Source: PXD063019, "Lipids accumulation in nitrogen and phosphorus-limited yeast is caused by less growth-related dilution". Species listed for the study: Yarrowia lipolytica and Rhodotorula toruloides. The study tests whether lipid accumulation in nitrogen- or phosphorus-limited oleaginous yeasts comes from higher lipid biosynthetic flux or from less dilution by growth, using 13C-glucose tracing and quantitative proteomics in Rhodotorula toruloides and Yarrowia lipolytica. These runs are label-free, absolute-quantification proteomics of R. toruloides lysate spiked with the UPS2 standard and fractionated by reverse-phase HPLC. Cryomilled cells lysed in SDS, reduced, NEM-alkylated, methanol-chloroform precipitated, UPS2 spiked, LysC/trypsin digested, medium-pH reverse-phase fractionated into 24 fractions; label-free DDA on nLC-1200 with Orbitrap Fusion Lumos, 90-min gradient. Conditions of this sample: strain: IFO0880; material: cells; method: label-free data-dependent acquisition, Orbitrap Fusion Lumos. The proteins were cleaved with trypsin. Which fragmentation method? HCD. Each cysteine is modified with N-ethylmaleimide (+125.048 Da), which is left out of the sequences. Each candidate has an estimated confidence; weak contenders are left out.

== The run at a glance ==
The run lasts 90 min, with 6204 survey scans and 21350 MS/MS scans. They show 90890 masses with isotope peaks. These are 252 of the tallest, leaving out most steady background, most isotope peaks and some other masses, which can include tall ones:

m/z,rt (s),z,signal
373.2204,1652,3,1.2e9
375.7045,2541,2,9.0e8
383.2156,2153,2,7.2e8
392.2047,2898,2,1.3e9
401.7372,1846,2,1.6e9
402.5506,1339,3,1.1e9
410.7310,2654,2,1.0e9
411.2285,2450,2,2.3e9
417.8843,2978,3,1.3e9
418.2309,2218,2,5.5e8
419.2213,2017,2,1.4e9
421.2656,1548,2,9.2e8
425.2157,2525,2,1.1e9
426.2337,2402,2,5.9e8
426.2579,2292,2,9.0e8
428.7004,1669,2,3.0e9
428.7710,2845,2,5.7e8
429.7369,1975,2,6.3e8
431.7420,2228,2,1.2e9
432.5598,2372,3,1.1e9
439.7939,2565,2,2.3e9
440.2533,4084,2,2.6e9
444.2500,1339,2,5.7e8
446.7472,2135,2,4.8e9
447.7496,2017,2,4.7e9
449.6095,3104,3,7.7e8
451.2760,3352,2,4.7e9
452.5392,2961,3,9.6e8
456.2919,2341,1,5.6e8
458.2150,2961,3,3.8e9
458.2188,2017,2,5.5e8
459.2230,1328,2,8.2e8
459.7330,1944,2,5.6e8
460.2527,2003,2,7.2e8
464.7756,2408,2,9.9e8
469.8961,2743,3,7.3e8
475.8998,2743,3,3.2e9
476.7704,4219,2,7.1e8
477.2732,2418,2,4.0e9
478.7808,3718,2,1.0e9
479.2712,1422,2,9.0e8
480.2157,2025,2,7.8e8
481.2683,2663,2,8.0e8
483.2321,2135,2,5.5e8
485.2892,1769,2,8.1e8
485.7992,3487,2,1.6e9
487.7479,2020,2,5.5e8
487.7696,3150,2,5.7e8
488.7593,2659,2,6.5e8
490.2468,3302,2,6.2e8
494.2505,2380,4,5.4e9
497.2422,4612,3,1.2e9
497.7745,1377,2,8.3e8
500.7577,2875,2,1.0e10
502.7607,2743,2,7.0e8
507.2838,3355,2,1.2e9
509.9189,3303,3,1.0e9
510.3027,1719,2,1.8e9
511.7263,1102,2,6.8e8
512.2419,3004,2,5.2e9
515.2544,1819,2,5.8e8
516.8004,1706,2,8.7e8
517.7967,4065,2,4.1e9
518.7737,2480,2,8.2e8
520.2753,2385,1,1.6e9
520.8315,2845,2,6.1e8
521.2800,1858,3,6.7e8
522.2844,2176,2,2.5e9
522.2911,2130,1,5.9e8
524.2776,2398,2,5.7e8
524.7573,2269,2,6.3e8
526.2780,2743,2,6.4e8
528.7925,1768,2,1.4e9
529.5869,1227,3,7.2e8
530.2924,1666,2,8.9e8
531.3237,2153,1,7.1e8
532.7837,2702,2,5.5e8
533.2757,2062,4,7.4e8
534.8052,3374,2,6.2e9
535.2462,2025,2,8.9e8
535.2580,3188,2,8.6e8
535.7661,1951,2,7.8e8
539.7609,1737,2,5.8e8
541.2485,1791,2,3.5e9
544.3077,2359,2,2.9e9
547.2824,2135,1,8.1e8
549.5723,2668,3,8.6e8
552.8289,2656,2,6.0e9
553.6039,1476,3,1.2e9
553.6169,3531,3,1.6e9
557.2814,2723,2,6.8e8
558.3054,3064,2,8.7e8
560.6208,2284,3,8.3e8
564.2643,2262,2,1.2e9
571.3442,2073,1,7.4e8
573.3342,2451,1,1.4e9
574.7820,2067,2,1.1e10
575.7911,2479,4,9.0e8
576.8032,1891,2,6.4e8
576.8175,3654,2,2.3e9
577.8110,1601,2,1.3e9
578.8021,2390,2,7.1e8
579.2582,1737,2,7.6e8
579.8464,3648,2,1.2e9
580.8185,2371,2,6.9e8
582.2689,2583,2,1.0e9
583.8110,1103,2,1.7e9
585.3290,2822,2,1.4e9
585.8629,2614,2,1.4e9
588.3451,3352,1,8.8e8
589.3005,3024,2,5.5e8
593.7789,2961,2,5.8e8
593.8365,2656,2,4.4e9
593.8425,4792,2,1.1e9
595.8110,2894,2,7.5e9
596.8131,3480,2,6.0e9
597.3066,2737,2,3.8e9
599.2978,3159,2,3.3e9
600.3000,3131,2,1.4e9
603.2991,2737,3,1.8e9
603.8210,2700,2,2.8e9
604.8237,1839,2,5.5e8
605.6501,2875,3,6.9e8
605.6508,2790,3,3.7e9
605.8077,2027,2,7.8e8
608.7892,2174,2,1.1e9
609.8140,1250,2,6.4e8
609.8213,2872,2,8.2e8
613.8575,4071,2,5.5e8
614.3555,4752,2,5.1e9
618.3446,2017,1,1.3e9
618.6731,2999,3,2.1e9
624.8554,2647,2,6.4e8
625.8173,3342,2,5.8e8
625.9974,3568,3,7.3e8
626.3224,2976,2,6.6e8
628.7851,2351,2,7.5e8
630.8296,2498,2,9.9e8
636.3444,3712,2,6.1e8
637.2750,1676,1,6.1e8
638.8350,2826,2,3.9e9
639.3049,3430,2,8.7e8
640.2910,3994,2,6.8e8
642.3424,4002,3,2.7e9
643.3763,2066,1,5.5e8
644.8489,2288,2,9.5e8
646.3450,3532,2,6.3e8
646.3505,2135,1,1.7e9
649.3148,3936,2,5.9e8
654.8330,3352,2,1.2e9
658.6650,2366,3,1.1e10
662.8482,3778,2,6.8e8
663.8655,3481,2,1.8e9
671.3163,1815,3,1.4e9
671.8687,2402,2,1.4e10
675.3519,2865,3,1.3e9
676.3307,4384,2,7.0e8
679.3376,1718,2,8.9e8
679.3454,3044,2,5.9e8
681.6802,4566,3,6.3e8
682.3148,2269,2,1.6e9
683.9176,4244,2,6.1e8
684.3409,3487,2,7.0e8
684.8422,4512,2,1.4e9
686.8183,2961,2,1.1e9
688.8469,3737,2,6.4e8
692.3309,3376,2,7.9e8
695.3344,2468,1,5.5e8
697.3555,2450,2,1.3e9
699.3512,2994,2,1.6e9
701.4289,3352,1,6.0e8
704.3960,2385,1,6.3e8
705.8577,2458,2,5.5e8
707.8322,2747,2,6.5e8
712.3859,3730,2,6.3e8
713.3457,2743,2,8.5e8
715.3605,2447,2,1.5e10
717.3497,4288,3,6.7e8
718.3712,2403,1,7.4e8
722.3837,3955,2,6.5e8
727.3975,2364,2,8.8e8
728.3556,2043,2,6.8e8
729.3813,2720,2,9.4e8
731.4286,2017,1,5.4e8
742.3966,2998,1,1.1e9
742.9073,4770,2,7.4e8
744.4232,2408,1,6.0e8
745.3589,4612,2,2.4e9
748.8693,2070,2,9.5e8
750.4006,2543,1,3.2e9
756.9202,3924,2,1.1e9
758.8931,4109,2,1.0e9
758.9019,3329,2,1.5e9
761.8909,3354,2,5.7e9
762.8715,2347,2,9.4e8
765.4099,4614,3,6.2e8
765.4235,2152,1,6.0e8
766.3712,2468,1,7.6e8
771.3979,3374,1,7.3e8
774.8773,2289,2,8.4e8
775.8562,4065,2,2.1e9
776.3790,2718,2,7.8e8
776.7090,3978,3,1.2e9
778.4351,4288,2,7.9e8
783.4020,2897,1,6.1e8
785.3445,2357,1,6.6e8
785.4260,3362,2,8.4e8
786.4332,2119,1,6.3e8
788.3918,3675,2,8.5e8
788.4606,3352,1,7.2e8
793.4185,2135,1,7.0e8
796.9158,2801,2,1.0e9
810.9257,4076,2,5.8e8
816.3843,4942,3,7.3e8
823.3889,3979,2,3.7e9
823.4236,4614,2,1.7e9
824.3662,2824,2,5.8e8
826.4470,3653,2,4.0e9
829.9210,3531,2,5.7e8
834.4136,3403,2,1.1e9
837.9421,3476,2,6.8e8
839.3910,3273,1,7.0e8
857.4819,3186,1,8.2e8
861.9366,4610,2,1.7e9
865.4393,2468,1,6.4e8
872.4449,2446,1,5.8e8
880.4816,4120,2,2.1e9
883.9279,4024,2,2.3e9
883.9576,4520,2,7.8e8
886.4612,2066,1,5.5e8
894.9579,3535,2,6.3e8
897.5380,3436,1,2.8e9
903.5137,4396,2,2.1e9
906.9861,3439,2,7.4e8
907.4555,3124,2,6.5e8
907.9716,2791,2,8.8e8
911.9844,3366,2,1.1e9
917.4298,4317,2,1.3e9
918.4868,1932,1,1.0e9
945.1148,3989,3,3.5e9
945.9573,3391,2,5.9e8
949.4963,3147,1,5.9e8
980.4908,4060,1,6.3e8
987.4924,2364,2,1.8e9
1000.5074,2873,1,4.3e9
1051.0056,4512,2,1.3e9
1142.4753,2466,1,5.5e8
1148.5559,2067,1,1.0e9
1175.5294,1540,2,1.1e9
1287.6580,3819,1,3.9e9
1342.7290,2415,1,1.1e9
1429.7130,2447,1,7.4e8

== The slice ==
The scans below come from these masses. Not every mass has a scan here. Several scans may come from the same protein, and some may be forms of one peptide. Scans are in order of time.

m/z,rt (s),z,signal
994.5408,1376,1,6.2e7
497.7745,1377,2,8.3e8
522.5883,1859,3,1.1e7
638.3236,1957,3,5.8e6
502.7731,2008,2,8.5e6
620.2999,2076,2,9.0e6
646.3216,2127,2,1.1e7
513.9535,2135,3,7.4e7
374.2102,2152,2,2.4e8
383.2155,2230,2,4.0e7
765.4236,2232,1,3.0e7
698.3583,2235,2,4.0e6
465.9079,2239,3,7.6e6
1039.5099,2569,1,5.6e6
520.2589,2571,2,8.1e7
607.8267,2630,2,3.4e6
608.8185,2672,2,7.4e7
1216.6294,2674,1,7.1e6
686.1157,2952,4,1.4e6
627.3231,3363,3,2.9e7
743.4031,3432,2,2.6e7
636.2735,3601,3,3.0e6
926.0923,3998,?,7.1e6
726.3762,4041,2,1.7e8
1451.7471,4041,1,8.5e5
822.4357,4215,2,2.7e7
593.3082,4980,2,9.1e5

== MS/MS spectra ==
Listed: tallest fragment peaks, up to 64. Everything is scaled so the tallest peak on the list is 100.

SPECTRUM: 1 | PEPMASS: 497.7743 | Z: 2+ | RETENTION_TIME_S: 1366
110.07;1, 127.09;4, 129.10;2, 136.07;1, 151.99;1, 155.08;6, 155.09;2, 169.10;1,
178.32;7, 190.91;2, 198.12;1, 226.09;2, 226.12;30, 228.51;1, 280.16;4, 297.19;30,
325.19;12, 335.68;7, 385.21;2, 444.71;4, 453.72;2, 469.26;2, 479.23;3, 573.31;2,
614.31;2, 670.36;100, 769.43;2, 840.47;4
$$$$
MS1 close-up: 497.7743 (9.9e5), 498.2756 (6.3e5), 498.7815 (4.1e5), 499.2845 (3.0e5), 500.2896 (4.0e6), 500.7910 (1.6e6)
Peak assignments:
573.31  y6
670.36  y7
335.68  y7++
769.43  y8
385.21  y8++
840.47  y9
469.26  y10++
155.08  b2
226.12  b3
325.19  b4
127.09  a2
198.12  a3
297.19  a4
169.10  internal-PA
Possible peptides:
#1 GPAVPANAAAR 99%
Protein: RHTO0S12e02036g1_1 (RHTO0S_12e02036g, A0A061BA69)

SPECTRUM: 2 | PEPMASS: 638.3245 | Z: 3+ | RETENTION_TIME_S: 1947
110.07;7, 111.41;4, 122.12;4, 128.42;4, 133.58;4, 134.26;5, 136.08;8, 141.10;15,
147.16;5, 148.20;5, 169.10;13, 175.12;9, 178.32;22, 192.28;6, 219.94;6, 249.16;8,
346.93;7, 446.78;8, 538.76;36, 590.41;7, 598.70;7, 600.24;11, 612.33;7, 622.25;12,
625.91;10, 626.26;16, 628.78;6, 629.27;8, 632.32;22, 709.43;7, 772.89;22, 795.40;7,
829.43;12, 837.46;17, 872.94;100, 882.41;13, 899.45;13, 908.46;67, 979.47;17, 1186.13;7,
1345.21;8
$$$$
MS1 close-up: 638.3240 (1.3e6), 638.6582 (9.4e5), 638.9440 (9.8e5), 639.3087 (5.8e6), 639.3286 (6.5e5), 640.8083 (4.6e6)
Peak assignments: -
Possible peptides: none found

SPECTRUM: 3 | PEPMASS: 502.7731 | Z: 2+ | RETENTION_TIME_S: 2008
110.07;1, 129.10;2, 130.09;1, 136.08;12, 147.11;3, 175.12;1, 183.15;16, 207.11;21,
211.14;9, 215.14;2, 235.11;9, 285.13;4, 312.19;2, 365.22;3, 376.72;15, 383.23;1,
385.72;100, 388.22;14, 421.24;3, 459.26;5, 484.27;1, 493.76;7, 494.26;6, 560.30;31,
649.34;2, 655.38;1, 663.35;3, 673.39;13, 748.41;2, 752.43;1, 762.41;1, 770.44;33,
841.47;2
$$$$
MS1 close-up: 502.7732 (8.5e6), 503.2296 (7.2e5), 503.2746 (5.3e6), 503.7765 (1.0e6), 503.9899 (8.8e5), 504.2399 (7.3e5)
Peak assignments:
147.11  y1
388.22  y4
459.26  y5
560.30  y6
673.39  y7
770.44  y8
385.72  y8++
421.24  y9++
235.11  b2
129.10  y1-H2O
130.09  y1-NH3
655.38  y7-H2O
752.43  y8-H2O
376.72  y8-H2O++
207.11  a2
493.76  prec-H2O++
494.26  prec-NH3++
183.15  internal-PL-CO
211.14  internal-PL
215.14  internal-LT
312.19  internal-PLT
383.23  internal-APLT
136.08  immonium Y
Possible peptides:
#1 YAPLTAPGSK 99%
Protein: Tubulin beta chain (RHTO0S_14e04038g, A0A061BKD4)

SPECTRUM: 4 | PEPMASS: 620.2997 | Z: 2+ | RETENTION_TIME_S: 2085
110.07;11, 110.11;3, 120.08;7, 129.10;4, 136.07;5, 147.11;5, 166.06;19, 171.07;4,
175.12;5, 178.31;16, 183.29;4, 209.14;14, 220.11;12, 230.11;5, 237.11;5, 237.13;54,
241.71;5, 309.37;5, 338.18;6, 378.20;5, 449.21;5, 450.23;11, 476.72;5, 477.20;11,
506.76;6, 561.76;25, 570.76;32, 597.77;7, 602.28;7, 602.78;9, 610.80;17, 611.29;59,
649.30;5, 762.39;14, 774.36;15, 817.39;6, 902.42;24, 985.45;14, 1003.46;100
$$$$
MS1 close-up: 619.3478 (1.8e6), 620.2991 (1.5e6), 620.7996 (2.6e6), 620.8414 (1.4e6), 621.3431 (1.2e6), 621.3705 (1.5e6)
Peak assignments:
175.12  y1
774.36  y6
1003.46  y8
570.76  y9++
237.13  b2
338.18  b3
902.42  b8
985.45  y8-H2O
561.76  y9-H2O++
449.21  b4-NH3
209.14  a2
611.29  prec-H2O++
230.11  internal-TQ
110.07  immonium H
120.08  immonium F
136.07  immonium Y
Possible peptides:
#1 VHTQFSAMYR 55%
#2 VHTQFSAM[+15.9949]FR 45%
Another sequence also explains some of the peaks.
Protein: Tubulin beta chain (RHTO0S_14e04038g, A0A061BKD4), if the peptide is right

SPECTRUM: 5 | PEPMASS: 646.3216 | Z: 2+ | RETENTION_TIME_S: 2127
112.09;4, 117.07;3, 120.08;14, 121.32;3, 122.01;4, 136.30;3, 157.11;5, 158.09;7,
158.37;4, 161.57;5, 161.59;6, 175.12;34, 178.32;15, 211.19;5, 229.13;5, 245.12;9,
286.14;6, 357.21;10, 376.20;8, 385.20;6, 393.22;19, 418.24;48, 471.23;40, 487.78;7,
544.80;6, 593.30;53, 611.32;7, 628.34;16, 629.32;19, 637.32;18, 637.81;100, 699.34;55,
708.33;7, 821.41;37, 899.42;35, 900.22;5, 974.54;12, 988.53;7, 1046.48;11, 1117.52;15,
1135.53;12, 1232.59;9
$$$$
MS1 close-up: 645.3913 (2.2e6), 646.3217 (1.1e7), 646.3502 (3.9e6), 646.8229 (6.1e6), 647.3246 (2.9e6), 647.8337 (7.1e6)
Peak assignments:
175.12  y1
393.22  y3
593.30  y5
708.33  y6
821.41  y7
1135.53  y10
471.23  b4
699.34  b6
899.42  b8
1046.48  b9
1117.52  b10
157.11  y1-H2O
158.09  y1-NH3
229.13  y2-NH3
376.20  y3-NH3
637.32  prec-H2O++
637.81  prec-NH3++
112.09  immonium R-NH3
120.08  immonium F
Possible peptides:
#1 RAQDLDAEFAR 99%
Protein: amidase (FGENESH: predicted gene_2.227, A0A0K3C979)

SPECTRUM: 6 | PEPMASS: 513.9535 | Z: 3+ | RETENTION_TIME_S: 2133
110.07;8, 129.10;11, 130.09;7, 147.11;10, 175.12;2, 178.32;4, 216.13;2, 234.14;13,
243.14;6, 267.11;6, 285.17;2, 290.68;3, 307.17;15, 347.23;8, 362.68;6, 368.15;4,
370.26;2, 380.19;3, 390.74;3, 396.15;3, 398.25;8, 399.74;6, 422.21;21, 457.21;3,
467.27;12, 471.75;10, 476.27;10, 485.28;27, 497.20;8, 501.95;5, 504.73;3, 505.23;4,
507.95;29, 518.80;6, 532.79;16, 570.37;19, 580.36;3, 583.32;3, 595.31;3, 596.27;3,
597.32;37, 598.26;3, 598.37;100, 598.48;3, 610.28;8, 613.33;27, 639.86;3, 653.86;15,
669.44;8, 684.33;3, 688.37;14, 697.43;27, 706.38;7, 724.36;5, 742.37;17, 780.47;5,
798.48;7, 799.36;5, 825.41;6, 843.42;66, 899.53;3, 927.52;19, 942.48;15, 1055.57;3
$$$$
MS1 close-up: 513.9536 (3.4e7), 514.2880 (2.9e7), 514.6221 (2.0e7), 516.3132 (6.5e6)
Peak assignments:
147.11  y1
234.14  y2
347.23  y3
476.27  y4
613.33  y5
307.17  y5++
742.37  y6
843.42  y7
422.21  y7++
942.48  y8
471.75  y8++
1055.57  y9
285.17  b2
398.25  b3
485.28  b4
243.14  b4++
598.37  b5
697.43  b6
798.48  b7
399.74  b7++
927.52  b8
532.79  b9++
597.32  b10++
653.86  b11++
129.10  y1-H2O
130.09  y1-NH3
216.13  y2-H2O
595.31  y5-H2O
724.36  y6-H2O
362.68  y6-H2O++
825.41  y7-H2O
467.27  b4-H2O
580.36  b5-H2O
290.68  b5-H2O++
780.47  b7-H2O
390.74  b7-H2O++
688.37  b12-H2O++
370.26  a3
570.37  a5
669.44  a6
899.53  a8
507.95  prec-H2O+++
267.11  internal-EH
368.15  internal-TEH
380.19  internal-HEL
396.15  internal-EHE
497.20  internal-TEHE
110.07  immonium H
Possible peptides:
#1 RQLSLVTEHELSK 99%
Protein: Quinonprotein alcohol dehydrogenase-like superfamily (AAT19DRAFT_10521, A0A2S9ZZ18)

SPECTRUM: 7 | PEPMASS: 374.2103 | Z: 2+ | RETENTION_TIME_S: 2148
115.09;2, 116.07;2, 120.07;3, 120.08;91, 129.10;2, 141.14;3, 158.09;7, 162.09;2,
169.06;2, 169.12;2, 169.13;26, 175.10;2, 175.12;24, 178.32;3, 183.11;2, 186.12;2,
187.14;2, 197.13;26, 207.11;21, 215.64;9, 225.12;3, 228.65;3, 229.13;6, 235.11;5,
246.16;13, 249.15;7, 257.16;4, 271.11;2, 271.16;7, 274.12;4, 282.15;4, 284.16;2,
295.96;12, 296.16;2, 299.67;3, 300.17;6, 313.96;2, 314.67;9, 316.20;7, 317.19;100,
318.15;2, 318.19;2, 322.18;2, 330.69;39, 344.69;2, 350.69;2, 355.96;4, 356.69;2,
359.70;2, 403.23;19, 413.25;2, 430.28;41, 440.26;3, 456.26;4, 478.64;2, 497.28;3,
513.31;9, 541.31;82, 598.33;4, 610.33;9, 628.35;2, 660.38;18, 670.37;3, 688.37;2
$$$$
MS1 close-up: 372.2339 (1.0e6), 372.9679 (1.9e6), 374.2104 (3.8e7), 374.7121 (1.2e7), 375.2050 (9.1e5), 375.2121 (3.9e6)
Peak assignments:
175.12  y1
246.16  y2
317.19  y3
430.28  y4
215.64  y4++
513.31  y5
257.16  y5++
660.38  y6
330.69  y6++
235.11  b2
318.15  b3
158.09  y1-NH3
229.13  y2-NH3
300.17  y3-NH3
413.25  y4-NH3
322.18  y6-NH3++
207.11  a2
169.13  internal-T[-18.0106]I-CO
197.13  internal-T[-18.0106]I
120.08  immonium F
Possible peptides:
#1 SFT[-18.0106]IAAR 90%
Protein: Citrate synthase (RHTO0S_29e00408g, A0A061BRH6)

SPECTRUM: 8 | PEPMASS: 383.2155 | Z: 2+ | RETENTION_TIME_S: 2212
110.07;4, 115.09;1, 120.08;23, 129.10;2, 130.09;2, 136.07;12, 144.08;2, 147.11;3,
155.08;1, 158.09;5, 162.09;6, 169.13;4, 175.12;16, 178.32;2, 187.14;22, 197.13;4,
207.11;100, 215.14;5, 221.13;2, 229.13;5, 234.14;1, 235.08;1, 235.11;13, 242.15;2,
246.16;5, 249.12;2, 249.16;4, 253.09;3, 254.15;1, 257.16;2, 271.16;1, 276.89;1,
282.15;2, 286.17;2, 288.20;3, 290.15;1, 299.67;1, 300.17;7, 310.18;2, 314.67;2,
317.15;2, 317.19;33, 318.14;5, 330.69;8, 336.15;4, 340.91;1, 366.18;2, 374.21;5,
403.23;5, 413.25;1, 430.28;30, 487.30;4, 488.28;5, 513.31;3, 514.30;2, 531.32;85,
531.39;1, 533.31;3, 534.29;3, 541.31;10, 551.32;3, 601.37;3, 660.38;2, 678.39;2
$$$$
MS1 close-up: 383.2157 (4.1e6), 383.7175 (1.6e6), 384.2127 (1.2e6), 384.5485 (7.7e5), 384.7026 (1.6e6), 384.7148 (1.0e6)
Compared with scan 7, this peptide measures about 18.01 Da heavier. Shared peaks include that scan's b2, y1, y2, y3 and y4. Shifted by that mass: that scan's b3 to 336.15, y5 to 531.32, y6 to 678.39.
Peak assignments:
175.12  y1
246.16  y2
317.19  y3
430.28  y4
531.32  y5
678.39  y6
235.11  b2
336.15  b3
158.09  y1-NH3
229.13  y2-NH3
300.17  y3-NH3
413.25  y4-NH3
513.31  y5-H2O
514.30  y5-NH3
257.16  y5-H2O++
660.38  y6-H2O
330.69  y6-H2O++
318.14  b3-H2O
207.11  a2
374.21  prec-H2O++
187.14  internal-TI-CO
197.13  internal-TI-H2O
215.14  internal-TI
221.13  internal-FT-CO
249.12  internal-FT
286.17  internal-TIA
120.08  immonium F
Possible peptides:
#1 SFTIAAR 99%
Protein: Citrate synthase (RHTO0S_29e00408g, A0A061BRH6)

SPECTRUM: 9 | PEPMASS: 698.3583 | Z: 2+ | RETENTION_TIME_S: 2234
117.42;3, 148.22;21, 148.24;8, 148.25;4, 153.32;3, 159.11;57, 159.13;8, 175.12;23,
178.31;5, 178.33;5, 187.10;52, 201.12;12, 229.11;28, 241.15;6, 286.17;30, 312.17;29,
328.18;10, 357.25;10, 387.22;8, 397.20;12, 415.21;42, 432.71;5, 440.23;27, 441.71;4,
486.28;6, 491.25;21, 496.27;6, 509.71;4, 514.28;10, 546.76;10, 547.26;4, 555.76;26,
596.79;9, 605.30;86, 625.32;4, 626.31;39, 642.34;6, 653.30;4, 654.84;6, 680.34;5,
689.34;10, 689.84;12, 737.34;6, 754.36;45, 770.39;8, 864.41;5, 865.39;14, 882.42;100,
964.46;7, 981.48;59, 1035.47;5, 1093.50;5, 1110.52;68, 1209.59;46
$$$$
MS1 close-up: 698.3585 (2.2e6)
Peak assignments:
175.12  y1
312.17  y2
440.23  y3
626.31  y4
754.36  y5
882.42  y6
441.71  y6++
981.48  y7
491.25  y7++
1110.52  y8
555.76  y8++
1209.59  y9
605.30  y9++
654.84  y10++
187.10  b2
286.17  b3
415.21  b4
514.28  b5
642.34  b6
770.39  b7
737.34  y5-NH3
865.39  y6-NH3
964.46  y7-NH3
1093.50  y8-NH3
546.76  y8-H2O++
547.26  y8-NH3++
596.79  y9-NH3++
397.20  b4-H2O
496.27  b5-H2O
625.32  b6-NH3
159.11  a2
486.28  a5
689.34  prec-H2O++
689.84  prec-NH3++
201.12  internal-VE-CO
229.11  internal-VE
328.18  internal-VVE
Possible peptides:
#1 SVVEVQQWQHR 99%
Protein: amidase (FGENESH: predicted gene_2.227, A0A0K3C979)

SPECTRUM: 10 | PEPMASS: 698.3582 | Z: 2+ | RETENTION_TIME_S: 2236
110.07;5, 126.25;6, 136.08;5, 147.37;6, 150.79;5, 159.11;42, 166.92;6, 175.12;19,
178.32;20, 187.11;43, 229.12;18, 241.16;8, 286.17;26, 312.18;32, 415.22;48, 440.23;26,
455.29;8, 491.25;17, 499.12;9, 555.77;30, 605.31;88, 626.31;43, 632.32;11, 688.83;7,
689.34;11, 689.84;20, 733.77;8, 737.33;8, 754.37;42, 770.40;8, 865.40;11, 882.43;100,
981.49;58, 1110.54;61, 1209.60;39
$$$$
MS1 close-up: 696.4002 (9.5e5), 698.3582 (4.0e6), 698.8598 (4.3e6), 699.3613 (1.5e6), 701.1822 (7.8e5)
Same precursor as scan 9 and at about the same time. The peaks in common include scan 9's y5, y6, y7, y7++, y8, y8++, y9 and y9++.
Peak assignments:
175.12  y1
312.18  y2
440.23  y3
626.31  y4
754.37  y5
882.43  y6
981.49  y7
491.25  y7++
1110.54  y8
555.77  y8++
1209.60  y9
605.31  y9++
187.11  b2
286.17  b3
415.22  b4
770.40  b7
865.40  y6-NH3
159.11  a2
689.84  prec-NH3++
229.12  internal-VE
110.07  immonium H
Possible peptides:
#1 SVVEVQQWQHR 99%
Protein: amidase (FGENESH: predicted gene_2.227, A0A0K3C979)

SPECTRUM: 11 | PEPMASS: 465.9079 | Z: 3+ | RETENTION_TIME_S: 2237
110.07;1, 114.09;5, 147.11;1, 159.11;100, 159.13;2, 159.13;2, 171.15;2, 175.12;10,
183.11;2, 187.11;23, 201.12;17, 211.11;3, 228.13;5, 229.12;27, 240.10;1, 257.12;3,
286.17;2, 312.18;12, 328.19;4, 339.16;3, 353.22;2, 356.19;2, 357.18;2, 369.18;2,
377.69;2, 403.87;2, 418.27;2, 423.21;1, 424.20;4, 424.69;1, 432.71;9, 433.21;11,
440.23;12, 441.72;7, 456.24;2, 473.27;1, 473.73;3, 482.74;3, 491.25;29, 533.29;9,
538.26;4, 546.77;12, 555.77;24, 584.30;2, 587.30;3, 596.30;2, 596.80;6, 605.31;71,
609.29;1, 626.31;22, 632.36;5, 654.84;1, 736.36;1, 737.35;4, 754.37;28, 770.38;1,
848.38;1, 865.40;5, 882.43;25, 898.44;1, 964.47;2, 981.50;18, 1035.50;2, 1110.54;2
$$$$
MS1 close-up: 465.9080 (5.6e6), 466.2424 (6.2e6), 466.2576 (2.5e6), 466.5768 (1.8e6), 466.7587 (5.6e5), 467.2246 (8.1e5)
Same neutral mass as scan 10, at another charge and at about the same time. The peaks in common include scan 10's y4, y5, y6, y7, y7++, y8, y8++ and y9++.
Peak assignments:
175.12  y1
312.18  y2
440.23  y3
626.31  y4
754.37  y5
377.69  y5++
882.43  y6
441.72  y6++
981.50  y7
491.25  y7++
1110.54  y8
555.77  y8++
605.31  y9++
403.87  y9+++
654.84  y10++
187.11  b2
286.17  b3
423.21  y3-NH3
609.29  y4-NH3
737.35  y5-NH3
369.18  y5-NH3++
865.40  y6-NH3
433.21  y6-NH3++
964.47  y7-NH3
482.74  y7-NH3++
546.77  y8-H2O++
596.30  y9-H2O++
596.80  y9-NH3++
159.11  a2
201.12  internal-VE-CO
211.11  internal-VE-H2O
228.13  internal-VQ
229.12  internal-VE
257.12  internal-QQ
328.19  internal-VVE
339.16  internal-EVQ-H2O
356.19  internal-VQQ
357.18  internal-EVQ
456.24  internal-VEVQ
110.07  immonium H
Possible peptides:
#1 SVVEVQQWQHR 99%
Protein: amidase (FGENESH: predicted gene_2.227, A0A0K3C979)

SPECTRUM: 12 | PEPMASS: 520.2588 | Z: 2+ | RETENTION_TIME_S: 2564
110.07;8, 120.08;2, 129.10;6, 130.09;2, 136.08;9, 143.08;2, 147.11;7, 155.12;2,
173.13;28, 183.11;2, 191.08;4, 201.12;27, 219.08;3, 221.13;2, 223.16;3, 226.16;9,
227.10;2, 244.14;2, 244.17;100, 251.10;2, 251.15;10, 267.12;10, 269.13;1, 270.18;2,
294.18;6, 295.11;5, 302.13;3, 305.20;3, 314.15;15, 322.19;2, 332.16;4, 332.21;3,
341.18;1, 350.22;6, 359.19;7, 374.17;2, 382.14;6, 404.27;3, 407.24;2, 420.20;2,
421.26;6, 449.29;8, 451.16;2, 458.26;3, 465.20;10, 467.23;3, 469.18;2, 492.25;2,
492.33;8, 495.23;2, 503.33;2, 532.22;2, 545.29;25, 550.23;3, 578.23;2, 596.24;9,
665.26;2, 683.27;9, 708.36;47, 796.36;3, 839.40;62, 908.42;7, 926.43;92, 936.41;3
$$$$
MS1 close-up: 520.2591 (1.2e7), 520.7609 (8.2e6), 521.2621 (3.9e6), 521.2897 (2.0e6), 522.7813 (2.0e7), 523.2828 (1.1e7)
Peak assignments:
147.11  y1
244.17  y2
359.19  y3
458.26  y4
545.29  y5
708.36  y6
839.40  y7
420.20  y7++
926.43  y8
201.12  b2
332.16  b3
495.23  b4
129.10  y1-H2O
130.09  y1-NH3
226.16  y2-H2O
341.18  y3-H2O
908.42  y8-H2O
183.11  b2-H2O
314.15  b3-H2O
173.13  a2
467.23  a4
191.08  internal-SM-CO
219.08  internal-SM
251.10  internal-YS
267.12  internal-MY-CO
295.11  internal-MY
302.13  internal-SVD
382.14  internal-SMY
465.20  internal-YSVD
136.08  immonium Y
Possible peptides:
#1 ISMYSVDPK 99%
Protein: Quinonprotein alcohol dehydrogenase-like superfamily (AAT19DRAFT_10521, A0A2S9ZZ18)

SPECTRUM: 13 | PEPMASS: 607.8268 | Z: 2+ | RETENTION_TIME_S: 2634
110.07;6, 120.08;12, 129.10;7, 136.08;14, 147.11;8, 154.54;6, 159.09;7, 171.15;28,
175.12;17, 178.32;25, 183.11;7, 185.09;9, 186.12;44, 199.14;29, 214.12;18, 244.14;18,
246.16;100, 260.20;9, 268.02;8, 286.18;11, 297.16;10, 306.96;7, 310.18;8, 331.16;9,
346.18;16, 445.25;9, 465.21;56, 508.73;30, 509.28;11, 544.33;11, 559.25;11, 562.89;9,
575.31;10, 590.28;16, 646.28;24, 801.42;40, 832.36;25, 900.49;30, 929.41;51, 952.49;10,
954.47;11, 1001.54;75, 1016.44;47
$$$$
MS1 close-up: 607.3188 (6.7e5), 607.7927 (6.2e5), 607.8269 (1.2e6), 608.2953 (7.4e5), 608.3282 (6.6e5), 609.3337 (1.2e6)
Peak assignments:
175.12  y1
346.18  y4
445.25  y5
544.33  y6
801.42  y8
900.49  y9
1001.54  y10
214.12  b2
297.16  b3-H2O
186.12  a2
Possible peptides:
#1 NVTVEQVVGGGR 99%
Protein: Citrate synthase (RHTO0S_29e00408g, A0A061BRH6)

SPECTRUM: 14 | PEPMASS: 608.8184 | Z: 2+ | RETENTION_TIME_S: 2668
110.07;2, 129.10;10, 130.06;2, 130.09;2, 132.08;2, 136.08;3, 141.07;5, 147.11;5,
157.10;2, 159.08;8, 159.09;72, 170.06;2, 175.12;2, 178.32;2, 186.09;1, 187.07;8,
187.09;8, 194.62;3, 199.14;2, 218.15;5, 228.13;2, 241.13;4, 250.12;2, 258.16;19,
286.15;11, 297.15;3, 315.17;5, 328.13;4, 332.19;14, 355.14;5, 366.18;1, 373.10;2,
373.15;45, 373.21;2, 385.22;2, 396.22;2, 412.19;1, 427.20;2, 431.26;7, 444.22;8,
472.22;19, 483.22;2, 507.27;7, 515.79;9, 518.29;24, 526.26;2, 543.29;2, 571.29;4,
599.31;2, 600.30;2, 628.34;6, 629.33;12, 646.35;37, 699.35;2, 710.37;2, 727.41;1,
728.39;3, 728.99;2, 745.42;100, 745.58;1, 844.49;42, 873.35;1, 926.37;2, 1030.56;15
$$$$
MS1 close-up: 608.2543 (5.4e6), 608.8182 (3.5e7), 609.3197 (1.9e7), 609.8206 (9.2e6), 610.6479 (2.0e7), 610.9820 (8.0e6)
Peak assignments:
147.11  y1
218.15  y2
332.19  y3
431.26  y4
518.29  y5
646.35  y6
745.42  y7
844.49  y8
1030.56  y9
515.79  y9++
187.07  b2
373.15  b3
472.22  b4
571.29  b5
699.35  b6
129.10  y1-H2O
130.09  y1-NH3
315.17  y3-NH3
628.34  y6-H2O
629.33  y6-NH3
727.41  y7-H2O
728.39  y7-NH3
507.27  y9-NH3++
355.14  b3-H2O
159.08  a2
444.22  a4
543.29  a5
600.30  prec-NH3++
186.09  internal-NA
199.14  internal-VV
228.13  internal-VQ
258.16  internal-WV-CO
286.15  internal-WV
385.22  internal-WVV
159.09  immonium W
Possible peptides:
#1 GEWVVQSVNAK 99%
Protein: SUI1 domain-containing protein (FGENESH: predicted gene_13.81, A0A0K3CPL3)

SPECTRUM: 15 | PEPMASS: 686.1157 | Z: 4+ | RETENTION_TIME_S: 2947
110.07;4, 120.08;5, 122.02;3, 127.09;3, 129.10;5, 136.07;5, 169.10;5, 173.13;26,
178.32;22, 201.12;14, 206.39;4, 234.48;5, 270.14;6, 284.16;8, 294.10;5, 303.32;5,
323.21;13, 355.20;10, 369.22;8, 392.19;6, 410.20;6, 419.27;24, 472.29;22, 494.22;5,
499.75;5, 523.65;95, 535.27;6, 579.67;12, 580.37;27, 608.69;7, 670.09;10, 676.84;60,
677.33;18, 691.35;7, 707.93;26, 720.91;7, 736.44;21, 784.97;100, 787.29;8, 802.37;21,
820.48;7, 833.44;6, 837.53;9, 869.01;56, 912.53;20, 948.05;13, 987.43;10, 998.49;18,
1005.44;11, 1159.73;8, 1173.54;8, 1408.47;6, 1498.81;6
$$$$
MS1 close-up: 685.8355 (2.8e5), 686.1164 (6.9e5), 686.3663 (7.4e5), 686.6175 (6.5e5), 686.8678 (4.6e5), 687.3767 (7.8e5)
Peak assignments:
837.53  y8
419.27  y8++
1159.73  y11
580.37  y11++
707.93  y14++
472.29  y14+++
736.44  y15++
784.97  y16++
523.65  y16+++
820.48  y17++
869.01  y18++
579.67  y18+++
912.53  y19++
608.69  y19+++
948.05  y20++
201.12  b2
1005.44  b10
129.10  y1-H2O
270.14  b3-H2O
369.22  b4-H2O
987.43  b10-H2O
173.13  a2
169.10  internal-PA
323.21  internal-PPK
410.20  internal-PGPSA
Possible peptides:
#1 SLSVEDDTASPAPGPSAPPKPPVAIGRK 90%
Protein: BY PROTMAP: gi|647396450|emb|CDR38666.1| RHTO0S03e11914g1_1 [Rhodosporidium toruloides] (FGENESH: predicted gene_17.53, A0A0K3CP02)

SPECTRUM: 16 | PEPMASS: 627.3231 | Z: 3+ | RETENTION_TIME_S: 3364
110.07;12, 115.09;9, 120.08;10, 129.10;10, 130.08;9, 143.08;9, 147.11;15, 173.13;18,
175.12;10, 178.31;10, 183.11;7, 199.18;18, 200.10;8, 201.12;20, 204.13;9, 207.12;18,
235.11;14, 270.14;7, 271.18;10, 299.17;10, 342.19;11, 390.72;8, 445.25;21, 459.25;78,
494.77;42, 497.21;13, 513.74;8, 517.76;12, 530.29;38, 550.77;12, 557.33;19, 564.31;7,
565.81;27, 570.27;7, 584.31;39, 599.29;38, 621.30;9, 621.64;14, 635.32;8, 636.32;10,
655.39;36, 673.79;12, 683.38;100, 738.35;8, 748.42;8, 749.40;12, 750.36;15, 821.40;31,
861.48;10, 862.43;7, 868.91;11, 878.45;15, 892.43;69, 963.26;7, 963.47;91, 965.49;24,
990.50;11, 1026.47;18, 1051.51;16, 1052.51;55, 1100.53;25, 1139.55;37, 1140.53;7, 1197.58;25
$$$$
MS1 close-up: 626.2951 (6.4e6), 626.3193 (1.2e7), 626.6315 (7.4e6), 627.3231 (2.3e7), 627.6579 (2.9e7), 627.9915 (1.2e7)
Peak assignments:
175.12  y1
750.36  y5
821.40  y6
892.43  y7
963.47  y8
1100.53  y9
550.77  y9++
1197.58  y10
599.29  y10++
862.43  y15++
584.31  b5
683.38  b6
342.19  b6++
390.72  b7++
459.25  b8++
494.77  b9++
530.29  b10++
565.81  b11++
655.39  a6
115.09  internal-AA-CO
143.08  internal-AA
110.07  immonium H
120.08  immonium F
Possible peptides:
#1 RAELNVPHAAAFTCVR 99%
Protein: BY PROTMAP: gi|647396754|emb|CDR39251.1| RHTO0S04e03246g1_1 [Rhodosporidium toruloides] (FGENESH: predicted gene_9.224, A0A0K3CK11)

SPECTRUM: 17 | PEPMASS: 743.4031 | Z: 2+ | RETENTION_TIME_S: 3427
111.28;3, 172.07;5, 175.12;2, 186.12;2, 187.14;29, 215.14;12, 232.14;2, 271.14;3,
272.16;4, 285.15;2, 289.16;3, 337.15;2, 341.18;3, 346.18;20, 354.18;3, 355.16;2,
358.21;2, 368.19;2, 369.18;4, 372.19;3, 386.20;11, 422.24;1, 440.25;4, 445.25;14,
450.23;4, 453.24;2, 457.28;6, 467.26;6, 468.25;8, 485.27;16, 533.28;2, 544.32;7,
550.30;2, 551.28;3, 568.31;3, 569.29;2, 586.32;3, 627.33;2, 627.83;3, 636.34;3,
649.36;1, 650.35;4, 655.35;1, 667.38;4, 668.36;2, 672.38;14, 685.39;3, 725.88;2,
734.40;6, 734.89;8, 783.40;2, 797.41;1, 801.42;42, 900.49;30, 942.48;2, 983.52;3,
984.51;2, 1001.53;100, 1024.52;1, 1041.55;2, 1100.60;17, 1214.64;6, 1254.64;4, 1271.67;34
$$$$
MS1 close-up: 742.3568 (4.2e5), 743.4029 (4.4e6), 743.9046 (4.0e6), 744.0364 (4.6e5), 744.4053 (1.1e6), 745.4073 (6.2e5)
Against scan 13, the neutral mass is about 271.15 Da heavier. Recurring here: that scan's y1, y4, y5, y6, y8, y9 and y10. Moved by the same mass: scan 13's b2 to 485.27 (b5 here).
Peak assignments:
175.12  y1
232.14  y2
289.16  y3
346.18  y4
445.25  y5
544.32  y6
672.38  y7
801.42  y8
900.49  y9
1001.53  y10
1100.60  y11
1214.64  y12
1271.67  y13
636.34  y13++
215.14  b2
272.16  b3
386.20  b4
485.27  b5
586.32  b6
685.39  b7
942.48  b9
1041.55  b10
655.35  y7-NH3
783.40  y8-H2O
983.52  y10-H2O
984.51  y10-NH3
1254.64  y13-NH3
627.33  y13-H2O++
627.83  y13-NH3++
368.19  b4-H2O
369.18  b4-NH3
467.26  b5-H2O
468.25  b5-NH3
568.31  b6-H2O
569.29  b6-NH3
667.38  b7-H2O
668.36  b7-NH3
797.41  b8-NH3
1024.52  b10-NH3
187.14  a2
358.21  a4
457.28  a5
734.40  prec-H2O++
734.89  prec-NH3++
172.07  internal-GN
271.14  internal-GNV
285.15  internal-LGN
372.19  internal-GNVT
Possible peptides:
#1 TLGNVTVEQVVGGGR 99%
Protein: Citrate synthase (RHTO0S_29e00408g, A0A061BRH6)

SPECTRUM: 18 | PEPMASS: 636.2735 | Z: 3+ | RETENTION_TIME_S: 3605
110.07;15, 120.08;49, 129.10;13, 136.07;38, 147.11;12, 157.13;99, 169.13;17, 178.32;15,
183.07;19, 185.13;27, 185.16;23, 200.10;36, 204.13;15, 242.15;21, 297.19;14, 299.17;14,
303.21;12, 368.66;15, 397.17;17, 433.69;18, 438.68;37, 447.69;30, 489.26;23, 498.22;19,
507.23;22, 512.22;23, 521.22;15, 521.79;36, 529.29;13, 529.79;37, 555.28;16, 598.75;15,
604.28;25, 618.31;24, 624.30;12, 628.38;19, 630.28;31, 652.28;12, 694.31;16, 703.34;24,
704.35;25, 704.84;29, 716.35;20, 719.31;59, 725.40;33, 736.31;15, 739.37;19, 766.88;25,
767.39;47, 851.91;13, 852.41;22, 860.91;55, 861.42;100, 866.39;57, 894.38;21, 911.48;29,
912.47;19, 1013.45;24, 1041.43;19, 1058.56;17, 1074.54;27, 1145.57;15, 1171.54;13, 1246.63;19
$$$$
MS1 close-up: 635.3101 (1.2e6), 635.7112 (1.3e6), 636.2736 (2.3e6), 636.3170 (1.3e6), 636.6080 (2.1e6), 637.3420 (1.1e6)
Peak assignments:
489.26  y4
604.28  y5
719.31  y6
866.39  y7
433.69  y7++
1013.45  y8
507.23  y8++
1171.54  y10
736.31  b6
368.66  b6++
397.17  b7++
894.38  b8
447.69  b8++
1041.43  b9
521.22  b9++
498.22  y8-H2O++
438.68  b8-H2O++
512.22  b9-H2O++
630.28  prec-H2O+++
110.07  immonium H
120.08  immonium F
Possible peptides:
#1 [-17.0265]-QREHSDGTFFDDWGAR 90%
Protein: BY PROTMAP: gi|647396754|emb|CDR39251.1| RHTO0S04e03246g1_1 [Rhodosporidium toruloides] (FGENESH: predicted gene_9.224, A0A0K3CK11)

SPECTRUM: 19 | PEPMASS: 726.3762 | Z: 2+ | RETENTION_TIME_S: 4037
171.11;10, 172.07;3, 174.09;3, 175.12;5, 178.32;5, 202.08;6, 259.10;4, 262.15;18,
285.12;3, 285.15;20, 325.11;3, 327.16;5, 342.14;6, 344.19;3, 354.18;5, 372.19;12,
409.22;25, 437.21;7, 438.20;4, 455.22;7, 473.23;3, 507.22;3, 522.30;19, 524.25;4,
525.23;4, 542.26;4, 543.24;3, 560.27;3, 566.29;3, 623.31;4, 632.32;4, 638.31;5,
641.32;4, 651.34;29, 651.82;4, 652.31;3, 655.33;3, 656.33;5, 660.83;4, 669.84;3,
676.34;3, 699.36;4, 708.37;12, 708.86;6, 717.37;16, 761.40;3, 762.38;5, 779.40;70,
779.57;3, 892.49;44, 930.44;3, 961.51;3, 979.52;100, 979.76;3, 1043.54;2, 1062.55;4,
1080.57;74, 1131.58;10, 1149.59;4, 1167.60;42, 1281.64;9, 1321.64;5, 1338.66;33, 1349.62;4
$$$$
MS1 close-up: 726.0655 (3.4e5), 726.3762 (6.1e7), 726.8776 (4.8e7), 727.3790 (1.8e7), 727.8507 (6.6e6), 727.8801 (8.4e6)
Peak assignments:
175.12  y1
262.15  y2
409.22  y3
522.30  y4
651.34  y5
779.40  y6
892.49  y7
979.52  y8
1080.57  y9
1167.60  y10
1281.64  y11
641.32  y11++
1338.66  y12
669.84  y12++
171.11  b2
285.15  b3
372.19  b4
473.23  b5
560.27  b6
1043.54  b10
761.40  y6-H2O
762.38  y6-NH3
961.51  y8-H2O
1062.55  y9-H2O
1149.59  y10-H2O
632.32  y11-H2O++
1321.64  y12-NH3
660.83  y12-H2O++
354.18  b4-H2O
455.22  b5-H2O
542.26  b6-H2O
543.24  b6-NH3
655.33  b7-H2O
656.33  b7-NH3
344.19  a4
717.37  prec-H2O++
172.07  internal-GN
174.09  internal-NS-CO
202.08  internal-NS
259.10  internal-GNS
Possible peptides:
#1 IGNSTSIQELFSR 99%
Protein: a variant or close relative of Tubulin beta chain (RHTO0S_14e04038g, A0A061BKD4)

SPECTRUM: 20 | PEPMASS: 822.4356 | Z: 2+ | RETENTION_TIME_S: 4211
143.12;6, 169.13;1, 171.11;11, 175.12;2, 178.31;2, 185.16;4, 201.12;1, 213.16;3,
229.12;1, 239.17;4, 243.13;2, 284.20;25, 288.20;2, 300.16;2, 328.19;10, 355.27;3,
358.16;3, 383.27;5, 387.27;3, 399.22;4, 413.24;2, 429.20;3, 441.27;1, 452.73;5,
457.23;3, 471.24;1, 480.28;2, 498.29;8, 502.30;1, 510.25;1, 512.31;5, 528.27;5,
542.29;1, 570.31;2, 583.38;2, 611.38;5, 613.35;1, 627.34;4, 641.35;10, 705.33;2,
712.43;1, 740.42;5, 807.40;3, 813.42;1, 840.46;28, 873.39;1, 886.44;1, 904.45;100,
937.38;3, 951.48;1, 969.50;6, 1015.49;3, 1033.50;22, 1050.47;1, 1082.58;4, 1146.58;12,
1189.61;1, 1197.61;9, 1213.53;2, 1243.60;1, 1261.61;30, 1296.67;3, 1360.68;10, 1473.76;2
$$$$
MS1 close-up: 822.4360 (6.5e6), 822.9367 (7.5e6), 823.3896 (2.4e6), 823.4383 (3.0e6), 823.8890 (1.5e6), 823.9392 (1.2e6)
Peak assignments:
175.12  y1
288.20  y2
387.27  y3
502.30  y4
807.40  y7
904.45  y8
452.73  y8++
1033.50  y9
1146.58  y10
1261.61  y11
1360.68  y12
1473.76  y13
171.11  b2
284.20  b3
383.27  b4
498.29  b5
611.38  b6
740.42  b7
840.46  y8-CH4SO
886.44  y8-H2O
969.50  y9-CH4SO
1015.49  y9-H2O
1082.58  y10-CH4SO
1197.61  y11-CH4SO
1243.60  y11-H2O
1296.67  y12-CH4SO
480.28  b5-H2O
143.12  a2
355.27  a4
583.38  a6
712.43  a7
813.42  prec-H2O++
185.16  internal-VL-CO
201.12  internal-DL-CO
213.16  internal-VL
229.12  internal-DL
243.13  internal-LE
328.19  internal-LVD
358.16  internal-DLE
441.27  internal-LVDL
457.23  internal-VDLE
Possible peptides:
#1 AVLVDLEPGTM[+15.9949]DVIR 99%
Protein: a variant or close relative of Tubulin beta chain (RHTO0S_14e04038g, A0A061BKD4)

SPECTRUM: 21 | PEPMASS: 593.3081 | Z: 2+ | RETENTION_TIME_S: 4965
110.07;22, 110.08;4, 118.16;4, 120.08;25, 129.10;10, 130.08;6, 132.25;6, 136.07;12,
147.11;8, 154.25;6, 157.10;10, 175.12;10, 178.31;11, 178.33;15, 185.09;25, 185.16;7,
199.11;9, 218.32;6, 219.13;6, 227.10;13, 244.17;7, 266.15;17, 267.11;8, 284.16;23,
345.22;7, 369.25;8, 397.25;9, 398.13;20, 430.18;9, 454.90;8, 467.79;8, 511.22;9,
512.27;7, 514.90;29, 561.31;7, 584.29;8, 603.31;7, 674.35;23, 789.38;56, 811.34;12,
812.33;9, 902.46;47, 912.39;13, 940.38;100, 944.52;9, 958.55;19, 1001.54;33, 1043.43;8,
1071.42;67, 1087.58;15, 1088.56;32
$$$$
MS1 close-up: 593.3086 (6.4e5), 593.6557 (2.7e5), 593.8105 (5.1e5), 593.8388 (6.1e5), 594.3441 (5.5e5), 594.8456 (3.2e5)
Peak assignments:
175.12  y1
345.22  y3
603.31  y5
674.35  y6
789.38  y7
902.46  y8
1001.54  y9
1088.56  y10
185.09  b2
284.16  b3
397.25  b4
512.27  b5
266.15  b3-H2O
157.10  a2
369.25  a4
584.29  prec-H2O++
Possible peptides:
#1 PSVLDAEEGIR 99%
Protein: Citrate synthase (RHTO0S_29e00408g, A0A061BRH6)

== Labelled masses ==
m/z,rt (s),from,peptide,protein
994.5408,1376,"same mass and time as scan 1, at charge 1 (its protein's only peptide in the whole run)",GPAVPANAAAR,RHTO0S12e02036g1_1 (A0A061BA69) (rests on one peptide)
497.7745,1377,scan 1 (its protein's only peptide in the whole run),GPAVPANAAAR,RHTO0S12e02036g1_1 (A0A061BA69) (rests on one peptide)
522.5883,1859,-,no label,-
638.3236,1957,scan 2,no label,-
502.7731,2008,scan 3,YAPLTAPGSK,Tubulin beta chain (A0A061BKD4)
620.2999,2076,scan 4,VHTQFSAMYR (uncertain),"Tubulin beta chain (A0A061BKD4), if the peptide is right"
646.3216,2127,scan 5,RAQDLDAEFAR,amidase (A0A0K3C979)
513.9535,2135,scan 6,RQLSLVTEHELSK,Quinonprotein alcohol dehydrogenase-like superfamily (A0A2S9ZZ18)
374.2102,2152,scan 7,SFT[-18.0106]IAAR,Citrate synthase (A0A061BRH6)
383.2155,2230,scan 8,SFTIAAR,Citrate synthase (A0A061BRH6)
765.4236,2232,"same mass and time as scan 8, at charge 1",SFTIAAR,Citrate synthase (A0A061BRH6)
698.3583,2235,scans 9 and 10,SVVEVQQWQHR,amidase (A0A0K3C979)
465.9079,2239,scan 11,SVVEVQQWQHR,amidase (A0A0K3C979)
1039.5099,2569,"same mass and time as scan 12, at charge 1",ISMYSVDPK,Quinonprotein alcohol dehydrogenase-like superfamily (A0A2S9ZZ18)
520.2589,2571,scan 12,ISMYSVDPK,Quinonprotein alcohol dehydrogenase-like superfamily (A0A2S9ZZ18)
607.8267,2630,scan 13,NVTVEQVVGGGR,Citrate synthase (A0A061BRH6)
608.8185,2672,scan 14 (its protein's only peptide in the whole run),GEWVVQSVNAK,SUI1 domain-containing protein (A0A0K3CPL3) (rests on one peptide)
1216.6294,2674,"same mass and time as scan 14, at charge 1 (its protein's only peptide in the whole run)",GEWVVQSVNAK,SUI1 domain-containing protein (A0A0K3CPL3) (rests on one peptide)
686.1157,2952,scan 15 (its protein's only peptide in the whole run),SLSVEDDTASPAPGPSAPPKPPVAIGRK,BY PROTMAP: gi|647396450|emb|CDR38666.1| RHTO0S03e11914g1_1 [Rhodosporidium toruloides] (A0A0K3CP02) (rests on one peptide)
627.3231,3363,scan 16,RAELNVPHAAAFTCVR,BY PROTMAP: gi|647396754|emb|CDR39251.1| RHTO0S04e03246g1_1 [Rhodosporidium toruloides] (A0A0K3CK11)
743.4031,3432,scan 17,TLGNVTVEQVVGGGR,Citrate synthase (A0A061BRH6)
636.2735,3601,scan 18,[-17.0265]-QREHSDGTFFDDWGAR,BY PROTMAP: gi|647396754|emb|CDR39251.1| RHTO0S04e03246g1_1 [Rhodosporidium toruloides] (A0A0K3CK11)
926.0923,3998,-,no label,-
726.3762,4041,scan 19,IGNSTSIQELFSR,a variant or close relative of Tubulin beta chain (A0A061BKD4)
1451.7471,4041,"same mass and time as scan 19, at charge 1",IGNSTSIQELFSR,a variant or close relative of Tubulin beta chain (A0A061BKD4)
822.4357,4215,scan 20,AVLVDLEPGTM[+15.9949]DVIR,a variant or close relative of Tubulin beta chain (A0A061BKD4)
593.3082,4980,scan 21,PSVLDAEEGIR,Citrate synthase (A0A061BRH6)

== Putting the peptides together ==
- Scans 3, 19 and 20: 3 peptides of Tubulin beta chain (RHTO0S_14e04038g, A0A061BKD4) or of its close relatives. Scan 4 may belong here too.
- Scans 5, 9, 10 and 11: 2 peptides of amidase (FGENESH: predicted gene_2.227, A0A0K3C979). These scans cover residues 97-107 and 423-433 of its 588 residues.
- Scans 6 and 12: 2 peptides of Quinonprotein alcohol dehydrogenase-like superfamily (AAT19DRAFT_10521, A0A2S9ZZ18). These scans cover residues 58-66 and 68-80 of its 413 residues.
- Scans 7, 8, 13, 17 and 21: 4 peptides of Citrate synthase (RHTO0S_29e00408g, A0A061BRH6). These scans cover residues 50-64, 73-83 and 200-206 of its 457 residues.
- Scans 16 and 18: 2 peptides of BY PROTMAP: gi|647396754|emb|CDR39251.1| RHTO0S04e03246g1_1 [Rhodosporidium toruloides] (FGENESH: predicted gene_9.224, A0A0K3CK11). These scans cover residues 338-353 and 775-790 of its 819 residues.